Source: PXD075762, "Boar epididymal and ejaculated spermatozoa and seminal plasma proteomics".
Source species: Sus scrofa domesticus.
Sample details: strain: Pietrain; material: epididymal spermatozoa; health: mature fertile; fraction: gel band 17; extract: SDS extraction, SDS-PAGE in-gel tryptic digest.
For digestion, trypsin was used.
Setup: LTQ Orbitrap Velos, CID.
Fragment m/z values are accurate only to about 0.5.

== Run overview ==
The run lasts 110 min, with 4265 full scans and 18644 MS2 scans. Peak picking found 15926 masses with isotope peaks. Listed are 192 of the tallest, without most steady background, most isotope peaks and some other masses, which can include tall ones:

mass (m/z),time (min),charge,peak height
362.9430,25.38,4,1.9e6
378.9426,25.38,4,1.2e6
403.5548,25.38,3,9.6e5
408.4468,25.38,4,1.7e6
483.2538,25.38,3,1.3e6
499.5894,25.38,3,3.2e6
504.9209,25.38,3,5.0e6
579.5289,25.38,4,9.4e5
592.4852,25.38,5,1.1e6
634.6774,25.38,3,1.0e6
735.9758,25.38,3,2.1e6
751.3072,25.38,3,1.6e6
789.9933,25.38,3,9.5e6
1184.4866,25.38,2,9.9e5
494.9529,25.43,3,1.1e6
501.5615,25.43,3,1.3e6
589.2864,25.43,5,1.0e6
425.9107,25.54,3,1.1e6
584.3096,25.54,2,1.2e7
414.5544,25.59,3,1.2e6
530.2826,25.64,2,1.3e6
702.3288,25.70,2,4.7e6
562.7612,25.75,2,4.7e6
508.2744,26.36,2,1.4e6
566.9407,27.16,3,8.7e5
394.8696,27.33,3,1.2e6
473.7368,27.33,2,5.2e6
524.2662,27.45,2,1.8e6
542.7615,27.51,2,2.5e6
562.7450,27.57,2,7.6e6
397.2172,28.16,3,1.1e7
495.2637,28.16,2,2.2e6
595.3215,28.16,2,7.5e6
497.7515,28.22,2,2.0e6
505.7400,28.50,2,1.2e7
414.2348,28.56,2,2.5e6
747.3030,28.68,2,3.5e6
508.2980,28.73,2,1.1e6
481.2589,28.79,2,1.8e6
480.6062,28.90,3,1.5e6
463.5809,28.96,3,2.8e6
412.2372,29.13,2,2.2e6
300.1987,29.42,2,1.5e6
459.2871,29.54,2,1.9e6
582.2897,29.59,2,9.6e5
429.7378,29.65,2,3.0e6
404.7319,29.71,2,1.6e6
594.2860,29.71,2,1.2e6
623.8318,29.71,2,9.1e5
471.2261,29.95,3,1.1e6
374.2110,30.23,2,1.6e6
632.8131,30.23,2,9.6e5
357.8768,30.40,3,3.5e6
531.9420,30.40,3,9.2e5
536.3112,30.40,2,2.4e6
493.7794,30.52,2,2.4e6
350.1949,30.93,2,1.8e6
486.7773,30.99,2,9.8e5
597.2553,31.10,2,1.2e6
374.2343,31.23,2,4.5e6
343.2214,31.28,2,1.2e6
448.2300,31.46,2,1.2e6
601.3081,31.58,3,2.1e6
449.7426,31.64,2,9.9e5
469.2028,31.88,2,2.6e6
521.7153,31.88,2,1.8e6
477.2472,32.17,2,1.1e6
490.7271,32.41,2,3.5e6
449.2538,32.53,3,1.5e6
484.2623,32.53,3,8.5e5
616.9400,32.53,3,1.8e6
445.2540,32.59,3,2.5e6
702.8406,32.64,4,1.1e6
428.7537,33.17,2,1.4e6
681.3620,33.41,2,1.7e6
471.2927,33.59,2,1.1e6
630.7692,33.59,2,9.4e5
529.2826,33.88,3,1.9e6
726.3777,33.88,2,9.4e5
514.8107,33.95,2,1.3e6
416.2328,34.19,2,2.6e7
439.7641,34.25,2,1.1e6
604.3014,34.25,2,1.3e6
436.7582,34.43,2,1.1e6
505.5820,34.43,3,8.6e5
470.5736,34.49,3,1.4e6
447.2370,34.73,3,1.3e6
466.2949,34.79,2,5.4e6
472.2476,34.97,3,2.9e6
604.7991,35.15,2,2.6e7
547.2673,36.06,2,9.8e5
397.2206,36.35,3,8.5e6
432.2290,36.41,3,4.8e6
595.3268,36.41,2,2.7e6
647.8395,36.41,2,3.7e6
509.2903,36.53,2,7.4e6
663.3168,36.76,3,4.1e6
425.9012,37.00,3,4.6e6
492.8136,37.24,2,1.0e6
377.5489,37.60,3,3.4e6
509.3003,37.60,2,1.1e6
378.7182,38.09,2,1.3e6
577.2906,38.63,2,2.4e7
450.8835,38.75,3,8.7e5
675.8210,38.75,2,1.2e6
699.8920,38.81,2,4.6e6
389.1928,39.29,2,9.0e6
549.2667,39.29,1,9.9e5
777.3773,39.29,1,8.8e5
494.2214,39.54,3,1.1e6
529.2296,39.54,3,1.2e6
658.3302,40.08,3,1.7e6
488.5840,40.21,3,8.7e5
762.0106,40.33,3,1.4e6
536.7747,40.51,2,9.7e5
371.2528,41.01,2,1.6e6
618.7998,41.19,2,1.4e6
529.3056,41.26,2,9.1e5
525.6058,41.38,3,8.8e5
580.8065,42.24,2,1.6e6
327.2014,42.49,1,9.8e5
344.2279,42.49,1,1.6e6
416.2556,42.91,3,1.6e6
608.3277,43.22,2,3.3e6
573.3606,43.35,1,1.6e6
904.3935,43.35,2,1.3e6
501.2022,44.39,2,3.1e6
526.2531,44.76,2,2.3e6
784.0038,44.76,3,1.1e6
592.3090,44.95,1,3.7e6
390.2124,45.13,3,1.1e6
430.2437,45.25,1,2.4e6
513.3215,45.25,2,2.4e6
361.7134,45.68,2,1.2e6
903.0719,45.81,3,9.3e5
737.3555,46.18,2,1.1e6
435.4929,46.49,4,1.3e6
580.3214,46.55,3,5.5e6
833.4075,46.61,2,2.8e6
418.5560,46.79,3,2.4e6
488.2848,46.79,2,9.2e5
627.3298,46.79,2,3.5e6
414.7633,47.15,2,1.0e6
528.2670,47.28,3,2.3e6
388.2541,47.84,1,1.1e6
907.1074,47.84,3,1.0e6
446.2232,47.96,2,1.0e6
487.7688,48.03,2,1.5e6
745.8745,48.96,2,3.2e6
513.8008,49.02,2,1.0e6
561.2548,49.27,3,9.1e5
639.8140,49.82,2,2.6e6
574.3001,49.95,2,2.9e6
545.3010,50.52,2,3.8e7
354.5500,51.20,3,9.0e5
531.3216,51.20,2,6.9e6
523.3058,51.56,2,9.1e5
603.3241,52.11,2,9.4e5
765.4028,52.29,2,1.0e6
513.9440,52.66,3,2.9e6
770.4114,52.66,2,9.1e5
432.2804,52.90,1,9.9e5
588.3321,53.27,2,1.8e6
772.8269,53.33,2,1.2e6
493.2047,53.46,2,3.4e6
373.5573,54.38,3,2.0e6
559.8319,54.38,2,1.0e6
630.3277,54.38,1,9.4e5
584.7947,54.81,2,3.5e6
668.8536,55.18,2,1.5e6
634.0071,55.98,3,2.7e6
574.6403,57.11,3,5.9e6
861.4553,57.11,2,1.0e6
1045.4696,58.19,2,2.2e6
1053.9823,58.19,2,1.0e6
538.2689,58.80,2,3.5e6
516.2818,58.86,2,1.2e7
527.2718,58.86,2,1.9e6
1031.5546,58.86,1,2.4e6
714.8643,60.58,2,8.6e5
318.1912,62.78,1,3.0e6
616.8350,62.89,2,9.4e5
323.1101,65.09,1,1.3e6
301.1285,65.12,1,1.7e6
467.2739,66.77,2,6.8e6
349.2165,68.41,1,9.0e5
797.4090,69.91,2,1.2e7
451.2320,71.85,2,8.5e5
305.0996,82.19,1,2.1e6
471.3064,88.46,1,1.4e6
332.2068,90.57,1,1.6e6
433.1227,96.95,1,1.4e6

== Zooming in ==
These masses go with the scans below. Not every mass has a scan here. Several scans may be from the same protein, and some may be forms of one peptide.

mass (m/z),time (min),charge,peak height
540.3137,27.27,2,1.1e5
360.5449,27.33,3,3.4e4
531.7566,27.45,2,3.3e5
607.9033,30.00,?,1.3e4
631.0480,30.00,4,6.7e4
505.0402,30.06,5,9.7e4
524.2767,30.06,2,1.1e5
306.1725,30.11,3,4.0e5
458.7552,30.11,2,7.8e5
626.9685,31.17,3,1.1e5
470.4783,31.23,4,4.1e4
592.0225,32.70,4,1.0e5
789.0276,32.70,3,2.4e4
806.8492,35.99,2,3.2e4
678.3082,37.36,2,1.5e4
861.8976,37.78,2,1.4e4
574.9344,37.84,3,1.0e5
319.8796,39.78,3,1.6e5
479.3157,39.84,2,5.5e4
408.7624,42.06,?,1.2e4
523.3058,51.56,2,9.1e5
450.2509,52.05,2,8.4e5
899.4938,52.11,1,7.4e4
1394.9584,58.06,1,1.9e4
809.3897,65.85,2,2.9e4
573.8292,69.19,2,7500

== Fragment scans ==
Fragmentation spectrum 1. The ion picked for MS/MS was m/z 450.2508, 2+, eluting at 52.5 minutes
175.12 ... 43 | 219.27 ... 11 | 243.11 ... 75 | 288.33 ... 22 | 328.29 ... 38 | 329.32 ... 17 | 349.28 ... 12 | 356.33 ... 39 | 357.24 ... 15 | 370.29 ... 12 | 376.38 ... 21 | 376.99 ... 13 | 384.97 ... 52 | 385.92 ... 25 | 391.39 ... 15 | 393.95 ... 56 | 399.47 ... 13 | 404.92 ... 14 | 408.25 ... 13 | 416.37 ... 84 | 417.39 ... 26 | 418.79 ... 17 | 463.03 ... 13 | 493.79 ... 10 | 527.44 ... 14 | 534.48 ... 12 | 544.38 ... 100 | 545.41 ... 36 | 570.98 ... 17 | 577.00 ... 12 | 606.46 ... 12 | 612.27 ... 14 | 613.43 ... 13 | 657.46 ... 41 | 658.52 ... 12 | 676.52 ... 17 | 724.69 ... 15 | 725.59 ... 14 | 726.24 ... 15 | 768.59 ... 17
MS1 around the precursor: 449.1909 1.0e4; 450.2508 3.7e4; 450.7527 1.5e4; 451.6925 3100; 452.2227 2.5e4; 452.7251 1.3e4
ID: EEPQKLR
Match probability: 95%
Source protein: Protein PML (PML, A0A8D1QXE1)
Fragment annotation: [(544.38, "y4+"), (416.37, "y3+"), (175.12, "y1+"), (356.33, "b3+"), (328.29, "a3+"), (545.41, "y4+ M+1"), (417.39, "y3+ M+1"), (288.33, "y2+"), (612.27, "b5+"), (527.44, "y4-NH3+")]

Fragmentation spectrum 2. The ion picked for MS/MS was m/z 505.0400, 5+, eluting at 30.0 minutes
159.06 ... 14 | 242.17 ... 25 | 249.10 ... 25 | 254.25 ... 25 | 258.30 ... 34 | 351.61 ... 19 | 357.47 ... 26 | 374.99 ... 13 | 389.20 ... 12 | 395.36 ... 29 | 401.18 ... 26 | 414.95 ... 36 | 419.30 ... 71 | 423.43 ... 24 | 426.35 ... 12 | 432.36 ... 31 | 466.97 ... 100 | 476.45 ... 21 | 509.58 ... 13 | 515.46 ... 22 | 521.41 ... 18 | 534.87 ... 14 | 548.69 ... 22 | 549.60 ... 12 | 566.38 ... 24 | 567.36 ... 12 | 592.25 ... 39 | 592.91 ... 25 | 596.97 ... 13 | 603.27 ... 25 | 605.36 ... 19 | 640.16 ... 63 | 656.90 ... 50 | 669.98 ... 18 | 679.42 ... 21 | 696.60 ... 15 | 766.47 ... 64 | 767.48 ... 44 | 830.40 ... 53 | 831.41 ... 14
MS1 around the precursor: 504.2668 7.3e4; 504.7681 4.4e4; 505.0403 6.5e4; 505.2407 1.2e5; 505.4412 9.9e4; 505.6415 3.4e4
ID: RPFWQDEHIEGGHSNTDRPSR
Match probability: 99%
Source protein: Amine oxidase (IL4I1, A0A8D0TQD1)
Fragment annotation: [(466.97, "y8++"), (830.40, "b6+"), (656.90, "y12++"), (592.25, "y11++"), (258.30, "y4++"), (395.36, "y11+++"), (401.18, "b3+"), (603.27, "y16+++"), (254.25, "b2+"), (423.43, "y7++"), (515.46, "y4+"), (605.36, "b9++"), (669.98, "b10++ or b17+++"), (831.41, "b6+ M+1"), (159.06, "imm W")]

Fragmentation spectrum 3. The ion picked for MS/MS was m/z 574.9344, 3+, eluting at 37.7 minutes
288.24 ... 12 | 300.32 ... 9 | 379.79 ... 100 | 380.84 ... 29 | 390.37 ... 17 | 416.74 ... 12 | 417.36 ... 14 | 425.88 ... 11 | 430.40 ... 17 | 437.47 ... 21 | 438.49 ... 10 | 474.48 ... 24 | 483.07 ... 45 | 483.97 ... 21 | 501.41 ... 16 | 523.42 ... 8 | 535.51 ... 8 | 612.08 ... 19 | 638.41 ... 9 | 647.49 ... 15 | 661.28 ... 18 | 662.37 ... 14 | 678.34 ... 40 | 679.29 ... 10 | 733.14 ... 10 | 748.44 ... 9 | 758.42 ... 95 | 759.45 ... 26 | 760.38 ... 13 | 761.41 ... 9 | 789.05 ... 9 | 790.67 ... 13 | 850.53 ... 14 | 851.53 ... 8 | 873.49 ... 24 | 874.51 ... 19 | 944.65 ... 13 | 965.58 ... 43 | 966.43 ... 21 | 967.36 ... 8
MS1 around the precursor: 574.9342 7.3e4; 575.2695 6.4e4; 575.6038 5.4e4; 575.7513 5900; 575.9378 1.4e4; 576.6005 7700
ID: SEHPQVTADPC[+57.0215]APWK
Match probability: 99%
Source protein: Transmembrane protein 89 (A0A8D1IPS1)
Fragment annotation: [(379.79, "y6++"), (758.42, "y6+"), (483.07, "b9++"), (965.58, "b9+"), (678.34, "b6+"), (759.45, "y6+ M+1"), (474.48, "b9-H2O++"), (873.49, "y7+"), (966.43, "b9+ M+1"), (437.47, "y7++"), (612.08, "b11++"), (390.37, "b7++"), (430.40, "y3+"), (501.41, "y4+"), (647.49, "b12++"), (850.53, "b8+"), (944.65, "y8+"), (425.88, "b8++"), (679.29, "b6+ M+1"), (789.05, "b14++"), (638.41, "b12-H2O++"), (851.53, "b8+ M+1")]

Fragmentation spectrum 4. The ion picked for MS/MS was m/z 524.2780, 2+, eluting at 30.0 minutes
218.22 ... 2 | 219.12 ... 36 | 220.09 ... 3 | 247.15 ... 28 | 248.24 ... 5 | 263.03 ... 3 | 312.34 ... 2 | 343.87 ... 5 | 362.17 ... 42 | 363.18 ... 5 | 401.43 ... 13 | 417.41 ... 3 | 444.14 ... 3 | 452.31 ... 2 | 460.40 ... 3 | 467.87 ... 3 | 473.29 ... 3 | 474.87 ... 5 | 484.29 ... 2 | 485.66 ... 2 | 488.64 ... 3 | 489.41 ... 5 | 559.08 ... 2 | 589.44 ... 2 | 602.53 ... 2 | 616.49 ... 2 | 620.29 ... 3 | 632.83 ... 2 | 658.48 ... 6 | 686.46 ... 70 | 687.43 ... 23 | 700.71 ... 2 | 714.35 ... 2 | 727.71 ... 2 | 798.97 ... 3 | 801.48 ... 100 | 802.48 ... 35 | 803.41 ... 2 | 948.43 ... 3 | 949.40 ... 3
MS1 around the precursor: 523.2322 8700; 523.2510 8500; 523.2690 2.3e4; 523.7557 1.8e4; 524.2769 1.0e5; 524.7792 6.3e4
ID: VFDPAQTAAK
Match probability: 99%
Source protein: Zinc finger C2HC-type containing 1B (ZC2HC1B, A0A8D1DCC3)
Fragment annotation: [(801.48, "y8+"), (686.46, "y7+"), (362.17, "b3+"), (219.12, "a2+"), (802.48, "y8+ M+1"), (247.15, "b2+"), (687.43, "y7+ M+1"), (401.43, "y8++"), (658.48, "b6+"), (363.18, "b3+ M+1"), (343.87, "y7++"), (474.87, "y9++"), (948.43, "y9+"), (589.44, "y6+"), (218.22, "y2+")]

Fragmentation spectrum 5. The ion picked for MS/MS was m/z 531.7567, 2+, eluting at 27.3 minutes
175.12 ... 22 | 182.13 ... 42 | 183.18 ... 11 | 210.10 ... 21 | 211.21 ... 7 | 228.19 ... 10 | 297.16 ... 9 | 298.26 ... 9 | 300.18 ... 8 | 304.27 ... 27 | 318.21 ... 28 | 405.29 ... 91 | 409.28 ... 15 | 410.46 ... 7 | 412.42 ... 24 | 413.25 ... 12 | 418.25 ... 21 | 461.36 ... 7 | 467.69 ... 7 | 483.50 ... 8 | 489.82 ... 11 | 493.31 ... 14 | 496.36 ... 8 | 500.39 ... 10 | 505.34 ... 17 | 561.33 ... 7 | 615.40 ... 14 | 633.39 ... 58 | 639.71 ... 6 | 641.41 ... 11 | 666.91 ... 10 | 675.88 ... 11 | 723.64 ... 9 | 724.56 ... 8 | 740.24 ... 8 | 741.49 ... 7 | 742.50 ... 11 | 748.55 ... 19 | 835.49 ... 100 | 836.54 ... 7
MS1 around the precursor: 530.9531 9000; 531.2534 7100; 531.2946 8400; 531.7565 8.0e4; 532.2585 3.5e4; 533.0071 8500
ID: QVSDDLTER
Match probability: 99%
Source protein: Prohibitin (PHB, A0A0B8RZA3)
Fragment annotation: [(835.49, "y7+"), (405.29, "y3+"), (633.39, "y5+"), (304.27, "y2+"), (175.12, "y1+"), (210.10, "b2-H2O+"), (418.25, "y7++"), (748.55, "y6+"), (615.40, "y5-H2O+"), (641.41, "b6-NH3+"), (500.39, "y4-H2O+"), (228.19, "b2+"), (297.16, "b3-H2O+"), (467.69, "y8++"), (741.49, "b7-H2O+"), (836.54, "y7+ M+1")]

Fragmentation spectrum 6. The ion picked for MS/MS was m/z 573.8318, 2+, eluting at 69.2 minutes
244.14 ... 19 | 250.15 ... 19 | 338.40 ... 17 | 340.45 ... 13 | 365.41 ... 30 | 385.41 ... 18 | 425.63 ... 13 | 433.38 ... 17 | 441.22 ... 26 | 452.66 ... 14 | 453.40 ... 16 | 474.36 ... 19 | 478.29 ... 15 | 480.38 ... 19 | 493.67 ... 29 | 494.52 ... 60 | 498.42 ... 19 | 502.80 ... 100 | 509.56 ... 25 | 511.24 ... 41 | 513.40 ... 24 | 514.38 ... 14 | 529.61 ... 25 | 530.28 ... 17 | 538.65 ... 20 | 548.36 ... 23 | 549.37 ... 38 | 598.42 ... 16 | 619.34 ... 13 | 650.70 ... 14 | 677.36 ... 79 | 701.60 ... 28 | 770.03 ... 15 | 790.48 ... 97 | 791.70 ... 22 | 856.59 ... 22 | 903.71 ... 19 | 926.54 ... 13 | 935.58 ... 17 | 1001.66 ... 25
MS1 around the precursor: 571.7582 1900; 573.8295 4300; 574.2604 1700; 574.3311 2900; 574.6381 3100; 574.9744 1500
ID: AATLIQALW[+31.9898]K
Match probability: 90%
Source protein: Dynein regulatory complex protein 10 (IQCD, F1RKB1)
Fragment annotation: [(502.80, "y8++"), (790.48, "y6+"), (677.36, "y5+"), (549.37, "y4+"), (538.65, "y9++"), (244.14, "b3+"), (903.71, "y7+"), (598.42, "b6+"), (478.29, "y3+")]

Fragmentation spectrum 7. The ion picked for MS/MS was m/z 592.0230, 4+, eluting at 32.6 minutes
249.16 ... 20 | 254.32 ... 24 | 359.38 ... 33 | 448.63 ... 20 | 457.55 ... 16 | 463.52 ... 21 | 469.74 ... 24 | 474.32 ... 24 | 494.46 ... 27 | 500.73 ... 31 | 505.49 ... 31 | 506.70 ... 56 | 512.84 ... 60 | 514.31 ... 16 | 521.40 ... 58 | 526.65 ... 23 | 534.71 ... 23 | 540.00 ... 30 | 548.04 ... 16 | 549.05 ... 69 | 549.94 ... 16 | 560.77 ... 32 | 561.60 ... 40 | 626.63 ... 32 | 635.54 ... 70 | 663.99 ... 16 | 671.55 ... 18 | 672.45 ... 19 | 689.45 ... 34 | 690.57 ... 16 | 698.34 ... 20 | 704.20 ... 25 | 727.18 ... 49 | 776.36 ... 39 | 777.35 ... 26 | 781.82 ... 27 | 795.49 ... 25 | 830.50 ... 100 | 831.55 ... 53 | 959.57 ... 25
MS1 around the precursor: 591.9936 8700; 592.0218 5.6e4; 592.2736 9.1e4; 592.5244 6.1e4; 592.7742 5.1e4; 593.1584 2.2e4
Relative to scan 2, the neutral mass is about 156.10 Da lighter. Shared peaks include scan 2's b2+ and b6+. Shifted by that mass, divided by the ion's charge: that scan's y4+ to 359.38 (y3+ here), y11++ to 514.31 (y10++ here).
ID: RPFWQDEHIEGGHSNTDRPS
Match probability: 99%
Source protein: Amine oxidase (IL4I1, A0A8D0TQD1)
Fragment annotation: [(830.50, "b6+"), (635.54, "y12++"), (549.05, "b8++"), (512.84, "y14+++"), (831.55, "b6+ M+1"), (727.18, "b12++"), (776.36, "y7+"), (689.45, "y6+"), (359.38, "y3+"), (777.35, "y7+ M+1"), (959.57, "b7+"), (795.49, "b13++"), (704.20, "y13++"), (254.32, "b2+"), (474.32, "y4+"), (469.74, "y13+++"), (698.34, "b11++"), (672.45, "y6-NH3+"), (457.55, "y8++"), (690.57, "y6+ M+1"), (514.31, "y10++")]

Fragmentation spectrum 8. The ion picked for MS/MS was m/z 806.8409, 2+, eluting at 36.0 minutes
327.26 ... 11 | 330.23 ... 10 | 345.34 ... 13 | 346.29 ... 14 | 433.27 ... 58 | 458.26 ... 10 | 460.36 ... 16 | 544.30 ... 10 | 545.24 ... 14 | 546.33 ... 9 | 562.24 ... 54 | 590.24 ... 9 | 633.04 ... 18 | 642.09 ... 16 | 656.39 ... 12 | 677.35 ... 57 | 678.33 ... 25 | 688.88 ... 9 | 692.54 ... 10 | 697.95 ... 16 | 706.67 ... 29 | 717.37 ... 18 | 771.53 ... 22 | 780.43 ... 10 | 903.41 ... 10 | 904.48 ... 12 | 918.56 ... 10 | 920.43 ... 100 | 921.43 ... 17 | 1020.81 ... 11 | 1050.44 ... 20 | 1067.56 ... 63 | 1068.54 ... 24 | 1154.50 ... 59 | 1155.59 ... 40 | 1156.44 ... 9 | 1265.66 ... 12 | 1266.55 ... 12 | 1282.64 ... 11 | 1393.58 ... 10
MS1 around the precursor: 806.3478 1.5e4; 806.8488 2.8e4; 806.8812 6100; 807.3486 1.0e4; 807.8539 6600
ID: SIEQSFDQDESGNR at M+1
Match probability: 80%
Alternative assignments: SIEQSFDQ[+0.9840]DESGNR, probability 5%
Either deamidation, or the instrument picked a heavier isotope.
Source protein: Syntaxin-2 (A0A4X1UP92)
Fragment annotation, taking the likeliest candidate: [(920.43, "y8+"), (1067.56, "y9+"), (1154.50, "y10+"), (433.27, "y4+"), (677.35, "y6+"), (562.24, "y5+"), (1155.59, "y10+ M+1"), (706.67, "y12++"), (678.33, "y6+ M+1"), (1068.54, "y9+ M+1"), (1050.44, "b9+"), (921.43, "y8+ M+1"), (642.09, "y11++"), (545.24, "b5+ or y5-NH3+"), (346.29, "y3+"), (1282.64, "y11+"), (330.23, "b3+"), (544.30, "y5-H2O+"), (458.26, "b4+"), (903.41, "y8-NH3+"), (1393.58, "y12-H2O+")]

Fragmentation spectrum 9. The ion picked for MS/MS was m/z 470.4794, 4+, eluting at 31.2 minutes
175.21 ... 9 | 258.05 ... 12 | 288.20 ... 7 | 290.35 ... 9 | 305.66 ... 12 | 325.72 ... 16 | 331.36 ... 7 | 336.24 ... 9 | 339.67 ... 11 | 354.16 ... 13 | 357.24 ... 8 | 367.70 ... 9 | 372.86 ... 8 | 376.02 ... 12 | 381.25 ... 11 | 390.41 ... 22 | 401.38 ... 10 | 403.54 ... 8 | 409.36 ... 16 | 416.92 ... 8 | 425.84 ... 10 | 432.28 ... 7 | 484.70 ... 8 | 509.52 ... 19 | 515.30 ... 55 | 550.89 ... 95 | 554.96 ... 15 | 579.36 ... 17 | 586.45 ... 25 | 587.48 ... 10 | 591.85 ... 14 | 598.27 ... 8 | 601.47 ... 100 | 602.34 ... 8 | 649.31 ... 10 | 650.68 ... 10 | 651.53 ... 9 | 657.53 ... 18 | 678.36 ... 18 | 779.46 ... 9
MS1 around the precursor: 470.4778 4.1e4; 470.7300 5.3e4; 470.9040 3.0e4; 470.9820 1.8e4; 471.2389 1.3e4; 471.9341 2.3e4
Relative to scan 3, this peptide measures about 156.11 Da heavier. Shared peaks include scan 3's b6+, b7++ and b8++. Shifted by that mass, divided by the ion's charge: scan 3's y3+ to 586.45 (y4+ here), y4+ to 657.53 (y5+ here), y7++ to 515.30 (y8++ here).
ID: SEHPQVTADPC[+57.0215]APWKR
Match probability: 99%
Source protein: Transmembrane protein 89 (A0A8D1IPS1)
Fragment annotation: [(601.47, "y10++"), (550.89, "y9++"), (515.30, "y8++"), (586.45, "y4+"), (390.41, "b7++"), (509.52, "y13+++"), (678.36, "b6+"), (657.53, "y5+"), (579.36, "b5+"), (409.36, "y6++"), (354.16, "b3+"), (339.67, "b6++"), (587.48, "y4+ M+1"), (425.84, "b8++"), (779.46, "b7+"), (336.24, "b3-H2O+"), (290.35, "b5++"), (175.21, "y1+"), (416.92, "b8-H2O++"), (598.27, "y15+++")]

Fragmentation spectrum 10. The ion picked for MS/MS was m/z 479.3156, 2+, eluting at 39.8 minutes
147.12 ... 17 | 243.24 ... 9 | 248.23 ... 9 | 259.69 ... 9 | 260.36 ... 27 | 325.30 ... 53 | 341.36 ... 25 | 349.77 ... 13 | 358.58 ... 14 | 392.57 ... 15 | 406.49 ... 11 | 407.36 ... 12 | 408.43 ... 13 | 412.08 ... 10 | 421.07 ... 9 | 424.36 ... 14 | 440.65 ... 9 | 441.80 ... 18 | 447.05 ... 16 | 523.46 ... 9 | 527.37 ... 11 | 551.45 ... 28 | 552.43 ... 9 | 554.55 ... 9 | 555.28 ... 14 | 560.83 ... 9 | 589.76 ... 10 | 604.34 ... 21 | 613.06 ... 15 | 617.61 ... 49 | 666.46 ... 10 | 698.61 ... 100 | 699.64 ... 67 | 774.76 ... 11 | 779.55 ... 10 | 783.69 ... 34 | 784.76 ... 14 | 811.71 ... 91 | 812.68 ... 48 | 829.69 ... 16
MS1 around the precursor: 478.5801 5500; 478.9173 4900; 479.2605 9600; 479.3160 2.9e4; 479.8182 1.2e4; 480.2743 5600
ID: AIRPLFLK
Match probability: 90%
Source protein: Receptor expression-enhancing protein 6 (REEP6, A0A8D0W8W5)
Fragment annotation: [(698.61, "b6+"), (811.71, "b7+"), (617.61, "y5+"), (812.68, "b7+ M+1"), (551.45, "b5+"), (260.36, "y2+"), (341.36, "b3+"), (147.12, "y1+"), (407.36, "y3+"), (523.46, "a5+"), (552.43, "b5+ M+1")]

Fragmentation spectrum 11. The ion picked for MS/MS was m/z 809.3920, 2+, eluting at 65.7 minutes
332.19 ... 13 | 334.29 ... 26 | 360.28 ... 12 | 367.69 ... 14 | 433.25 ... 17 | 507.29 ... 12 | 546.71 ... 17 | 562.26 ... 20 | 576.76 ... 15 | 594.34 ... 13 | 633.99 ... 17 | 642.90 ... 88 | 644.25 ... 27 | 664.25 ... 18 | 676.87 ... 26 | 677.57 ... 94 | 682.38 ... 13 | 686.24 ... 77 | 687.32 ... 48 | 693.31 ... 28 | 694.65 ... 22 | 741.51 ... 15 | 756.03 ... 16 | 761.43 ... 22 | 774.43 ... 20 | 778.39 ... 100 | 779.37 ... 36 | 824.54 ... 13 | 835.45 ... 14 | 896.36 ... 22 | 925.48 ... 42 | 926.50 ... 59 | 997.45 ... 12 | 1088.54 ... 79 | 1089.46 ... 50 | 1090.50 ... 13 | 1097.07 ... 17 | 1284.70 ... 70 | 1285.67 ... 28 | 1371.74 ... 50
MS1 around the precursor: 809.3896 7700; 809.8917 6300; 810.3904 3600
ID: FVSPVYFTDC[+57.0215]NLR
Match probability: 99%
Source protein: alpha-mannosidase (MAN2C1, A0A8D1EYP5)
Fragment annotation: [(778.39, "y6+"), (677.57, "y5+ or y11-H2O++"), (642.90, "y10++"), (1088.54, "y8+"), (686.24, "y11++"), (1284.70, "y10+"), (1371.74, "y11+"), (1089.46, "y8+ M+1"), (925.48, "y7+"), (779.37, "y6+ M+1"), (693.31, "b6+"), (1285.67, "y10+ M+1"), (334.29, "b3+"), (761.43, "y6-NH3+"), (562.26, "y4+"), (633.99, "y10-H2O++"), (594.34, "y9++")]

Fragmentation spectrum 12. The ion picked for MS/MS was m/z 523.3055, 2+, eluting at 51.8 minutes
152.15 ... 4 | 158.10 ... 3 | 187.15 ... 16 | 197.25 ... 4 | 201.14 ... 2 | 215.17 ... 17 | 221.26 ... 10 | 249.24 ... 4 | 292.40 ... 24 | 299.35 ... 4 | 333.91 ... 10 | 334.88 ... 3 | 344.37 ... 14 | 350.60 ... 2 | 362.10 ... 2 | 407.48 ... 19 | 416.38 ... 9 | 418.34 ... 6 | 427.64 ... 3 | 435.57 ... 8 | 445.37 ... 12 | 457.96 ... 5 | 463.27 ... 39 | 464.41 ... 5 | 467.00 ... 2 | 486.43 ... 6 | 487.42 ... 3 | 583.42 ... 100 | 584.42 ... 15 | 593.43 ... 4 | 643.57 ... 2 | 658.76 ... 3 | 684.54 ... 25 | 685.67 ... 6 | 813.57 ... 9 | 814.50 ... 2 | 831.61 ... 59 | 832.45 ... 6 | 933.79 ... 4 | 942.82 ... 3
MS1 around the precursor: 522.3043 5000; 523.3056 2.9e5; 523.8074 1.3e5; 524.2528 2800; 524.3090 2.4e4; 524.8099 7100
ID: ITFTPPLTR
Match probability: 99%
Source protein: Amine oxidase (IL4I1, A0A8D0TQD1)
Fragment annotation: [(583.42, "y5+"), (831.61, "y7+"), (463.27, "b4+"), (684.54, "y6+"), (292.40, "y5++"), (407.48, "y7-H2O++"), (215.17, "b2+"), (187.15, "a2+"), (584.42, "y5+ M+1"), (344.37, "b3-H2O+"), (445.37, "b4-H2O+"), (333.91, "y6-H2O++"), (416.38, "y7++"), (813.57, "y7-H2O+"), (685.67, "y6+ M+1"), (486.43, "y4+"), (832.45, "y7+ M+1"), (464.41, "b4+ M+1"), (197.25, "b2-H2O+"), (158.10, "y1-NH3+"), (362.10, "b3+"), (467.00, "y8++")]

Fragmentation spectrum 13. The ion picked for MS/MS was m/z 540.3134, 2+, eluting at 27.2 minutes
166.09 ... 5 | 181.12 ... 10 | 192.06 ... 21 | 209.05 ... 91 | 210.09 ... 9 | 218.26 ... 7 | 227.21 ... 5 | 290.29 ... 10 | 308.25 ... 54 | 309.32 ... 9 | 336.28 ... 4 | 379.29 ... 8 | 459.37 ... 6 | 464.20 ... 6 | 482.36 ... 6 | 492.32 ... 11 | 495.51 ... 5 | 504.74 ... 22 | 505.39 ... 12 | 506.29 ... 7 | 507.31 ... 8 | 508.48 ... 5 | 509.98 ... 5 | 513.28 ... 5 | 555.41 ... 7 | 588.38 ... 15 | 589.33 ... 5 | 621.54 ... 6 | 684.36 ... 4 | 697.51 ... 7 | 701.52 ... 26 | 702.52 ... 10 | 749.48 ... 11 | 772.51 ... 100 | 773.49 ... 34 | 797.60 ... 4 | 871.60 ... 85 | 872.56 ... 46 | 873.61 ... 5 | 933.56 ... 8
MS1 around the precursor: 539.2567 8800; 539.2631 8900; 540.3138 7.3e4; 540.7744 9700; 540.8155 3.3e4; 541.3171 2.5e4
ID: AHVALEQIAK
Match probability: 99%
Source protein: Tetratricopeptide repeat protein 39B (A0A8D1YEB4)
Fragment annotation: [(772.51, "y7+"), (209.05, "b2+"), (871.60, "y8+"), (308.25, "b3+"), (872.56, "y8+ M+1"), (773.49, "y7+ M+1"), (701.52, "y6+"), (504.74, "y9++"), (588.38, "y5+"), (492.32, "b5+"), (749.48, "b7+"), (290.29, "b3-H2O+"), (702.52, "y6+ M+1"), (181.12, "a2+"), (933.56, "b9+"), (379.29, "b4+"), (218.26, "y2+"), (621.54, "b6+"), (459.37, "y4+"), (589.33, "y5+ M+1"), (684.36, "y6-NH3+")]

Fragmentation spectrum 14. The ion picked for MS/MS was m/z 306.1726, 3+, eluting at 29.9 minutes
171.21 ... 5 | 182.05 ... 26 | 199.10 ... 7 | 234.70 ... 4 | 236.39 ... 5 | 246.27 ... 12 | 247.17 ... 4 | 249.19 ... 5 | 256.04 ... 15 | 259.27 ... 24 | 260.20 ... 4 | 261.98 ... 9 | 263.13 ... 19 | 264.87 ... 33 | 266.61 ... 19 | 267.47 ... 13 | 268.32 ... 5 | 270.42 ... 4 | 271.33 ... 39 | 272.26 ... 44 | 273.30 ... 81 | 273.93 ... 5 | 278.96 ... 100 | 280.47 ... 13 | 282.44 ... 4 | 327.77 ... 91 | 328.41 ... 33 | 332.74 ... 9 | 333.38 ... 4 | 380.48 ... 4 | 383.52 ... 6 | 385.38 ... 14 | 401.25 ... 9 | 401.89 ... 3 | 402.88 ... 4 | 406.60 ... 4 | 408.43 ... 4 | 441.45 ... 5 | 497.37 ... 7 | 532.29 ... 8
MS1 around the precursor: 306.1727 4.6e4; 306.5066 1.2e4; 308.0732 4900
ID: DM[+15.9949]LRLPR
Match probability: 99%
Source protein: Transmembrane protein 190 (TMEM190, A0A8D1UJD2)
Fragment annotation: [(327.77, "y5++"), (272.26, "y2+"), (271.33, "y4++"), (266.61, "b4++"), (263.13, "b2+"), (385.38, "y3+"), (401.25, "y6++"), (532.29, "b4+")]

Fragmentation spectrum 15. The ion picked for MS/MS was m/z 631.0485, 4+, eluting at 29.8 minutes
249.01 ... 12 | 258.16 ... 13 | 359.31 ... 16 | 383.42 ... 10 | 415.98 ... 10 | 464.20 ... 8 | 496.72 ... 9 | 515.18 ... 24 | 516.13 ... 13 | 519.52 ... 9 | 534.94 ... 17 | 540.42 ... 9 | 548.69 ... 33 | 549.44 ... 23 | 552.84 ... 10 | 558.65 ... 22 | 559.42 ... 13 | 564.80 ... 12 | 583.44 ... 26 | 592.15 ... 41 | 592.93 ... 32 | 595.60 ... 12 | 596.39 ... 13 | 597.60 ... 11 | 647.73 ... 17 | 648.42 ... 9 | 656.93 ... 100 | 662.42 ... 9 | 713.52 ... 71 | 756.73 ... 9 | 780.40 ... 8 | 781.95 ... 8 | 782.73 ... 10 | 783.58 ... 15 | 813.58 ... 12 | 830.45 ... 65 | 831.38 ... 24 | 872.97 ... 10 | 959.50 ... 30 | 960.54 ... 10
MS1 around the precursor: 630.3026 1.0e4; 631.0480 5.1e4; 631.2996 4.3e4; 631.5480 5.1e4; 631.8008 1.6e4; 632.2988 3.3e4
Same neutral mass as scan 2, in a different charge state and at about the same time. The peaks in common include that scan's b6+, y4+, y4++, y11++ and y12++.
ID: RPFWQDEHIEGGHSNTDRPSR
Match probability: 99%
Source protein: Amine oxidase (IL4I1, A0A8D0TQD1)
Fragment annotation: [(656.93, "y12++"), (713.52, "y13++"), (830.45, "b6+"), (592.15, "y11++"), (548.69, "b8++"), (959.50, "b7+"), (515.18, "y4+"), (831.38, "b6+ M+1"), (359.31, "y3+"), (258.16, "y4++"), (564.80, "y15+++"), (960.54, "b7+ M+1"), (415.98, "b6++"), (781.95, "y14++")]

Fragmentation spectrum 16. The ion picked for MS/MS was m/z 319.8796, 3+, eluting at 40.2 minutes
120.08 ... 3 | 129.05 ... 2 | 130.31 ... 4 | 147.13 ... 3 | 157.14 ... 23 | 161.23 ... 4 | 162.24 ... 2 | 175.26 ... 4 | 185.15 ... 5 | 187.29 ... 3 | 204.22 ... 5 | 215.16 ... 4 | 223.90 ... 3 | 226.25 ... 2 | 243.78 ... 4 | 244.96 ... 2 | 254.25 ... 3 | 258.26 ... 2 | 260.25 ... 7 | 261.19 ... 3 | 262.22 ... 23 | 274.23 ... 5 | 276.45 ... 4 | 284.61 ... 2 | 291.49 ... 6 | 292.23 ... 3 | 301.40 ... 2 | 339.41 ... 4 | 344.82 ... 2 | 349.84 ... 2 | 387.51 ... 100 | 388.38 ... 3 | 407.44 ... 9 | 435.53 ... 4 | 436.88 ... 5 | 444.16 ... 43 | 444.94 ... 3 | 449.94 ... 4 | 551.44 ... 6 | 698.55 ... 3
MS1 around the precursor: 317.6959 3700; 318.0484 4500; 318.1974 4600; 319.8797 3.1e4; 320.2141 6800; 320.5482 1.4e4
The same neutral mass as scan 10, at another charge and at about the same time. The peaks in common include that scan's b5+, b6+, y1+, y2+ and y3+.
ID: AIRPLFLK
Match probability: 99%
Source protein: Receptor expression-enhancing protein 6 (REEP6, A0A8D0W8W5)
Fragment annotation: [(387.51, "y6++"), (444.16, "y7++"), (157.14, "a2+"), (407.44, "y3+"), (260.25, "y2+"), (551.44, "b5+"), (185.15, "b2+"), (147.13, "y1+"), (698.55, "b6+"), (120.08, "imm F"), (349.84, "b6++")]

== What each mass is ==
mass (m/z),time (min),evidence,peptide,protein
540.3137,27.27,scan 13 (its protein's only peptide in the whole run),AHVALEQIAK,Tetratricopeptide repeat protein 39B (A0A8D1YEB4) (rests on one peptide)
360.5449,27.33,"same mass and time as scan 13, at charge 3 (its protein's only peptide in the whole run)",AHVALEQIAK,Tetratricopeptide repeat protein 39B (A0A8D1YEB4) (rests on one peptide)
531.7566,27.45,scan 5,QVSDDLTER,PHB
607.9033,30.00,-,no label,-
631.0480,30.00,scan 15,RPFWQDEHIEGGHSNTDRPSR,IL4I1
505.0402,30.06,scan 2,RPFWQDEHIEGGHSNTDRPSR,IL4I1
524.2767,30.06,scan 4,VFDPAQTAAK,ZC2HC1B
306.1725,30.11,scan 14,DM[+15.9949]LRLPR,TMEM190
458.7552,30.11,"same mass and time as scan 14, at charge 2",DM[+15.9949]LRLPR,TMEM190
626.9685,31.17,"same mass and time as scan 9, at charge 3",SEHPQVTADPC[+57.0215]APWKR,Transmembrane protein 89 (A0A8D1IPS1)
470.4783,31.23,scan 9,SEHPQVTADPC[+57.0215]APWKR,Transmembrane protein 89 (A0A8D1IPS1)
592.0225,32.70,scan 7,RPFWQDEHIEGGHSNTDRPS,IL4I1
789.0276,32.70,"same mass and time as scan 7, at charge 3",RPFWQDEHIEGGHSNTDRPS,IL4I1
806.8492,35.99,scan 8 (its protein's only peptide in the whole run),SIEQSFDQDESGNR at M+1 (uncertain),Syntaxin-2 (A0A4X1UP92) (rests on one peptide)
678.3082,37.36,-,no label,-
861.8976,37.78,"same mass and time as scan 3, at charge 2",SEHPQVTADPC[+57.0215]APWK,Transmembrane protein 89 (A0A8D1IPS1)
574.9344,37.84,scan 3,SEHPQVTADPC[+57.0215]APWK,Transmembrane protein 89 (A0A8D1IPS1)
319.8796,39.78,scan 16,AIRPLFLK,REEP6
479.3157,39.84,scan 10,AIRPLFLK,REEP6
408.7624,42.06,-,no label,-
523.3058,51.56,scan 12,ITFTPPLTR,IL4I1
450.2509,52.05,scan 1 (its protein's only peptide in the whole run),EEPQKLR,PML (rests on one peptide)
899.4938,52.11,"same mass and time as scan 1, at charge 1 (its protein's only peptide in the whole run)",EEPQKLR,PML (rests on one peptide)
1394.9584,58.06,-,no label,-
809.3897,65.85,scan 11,FVSPVYFTDC[+57.0215]NLR,MAN2C1
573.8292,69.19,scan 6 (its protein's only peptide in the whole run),AATLIQALW[+31.9898]K,IQCD (rests on one peptide)

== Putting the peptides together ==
- Scans 2, 7, 12 and 15: 3 peptides of Amine oxidase (IL4I1, A0A8D0TQD1). These scans cover residues 339-347 and 370-390 of its 578 residues.
- Scans 3 and 9: 2 peptides of Transmembrane protein 89 (A0A8D1IPS1). These scans cover residues 97-112 of its 159 residues.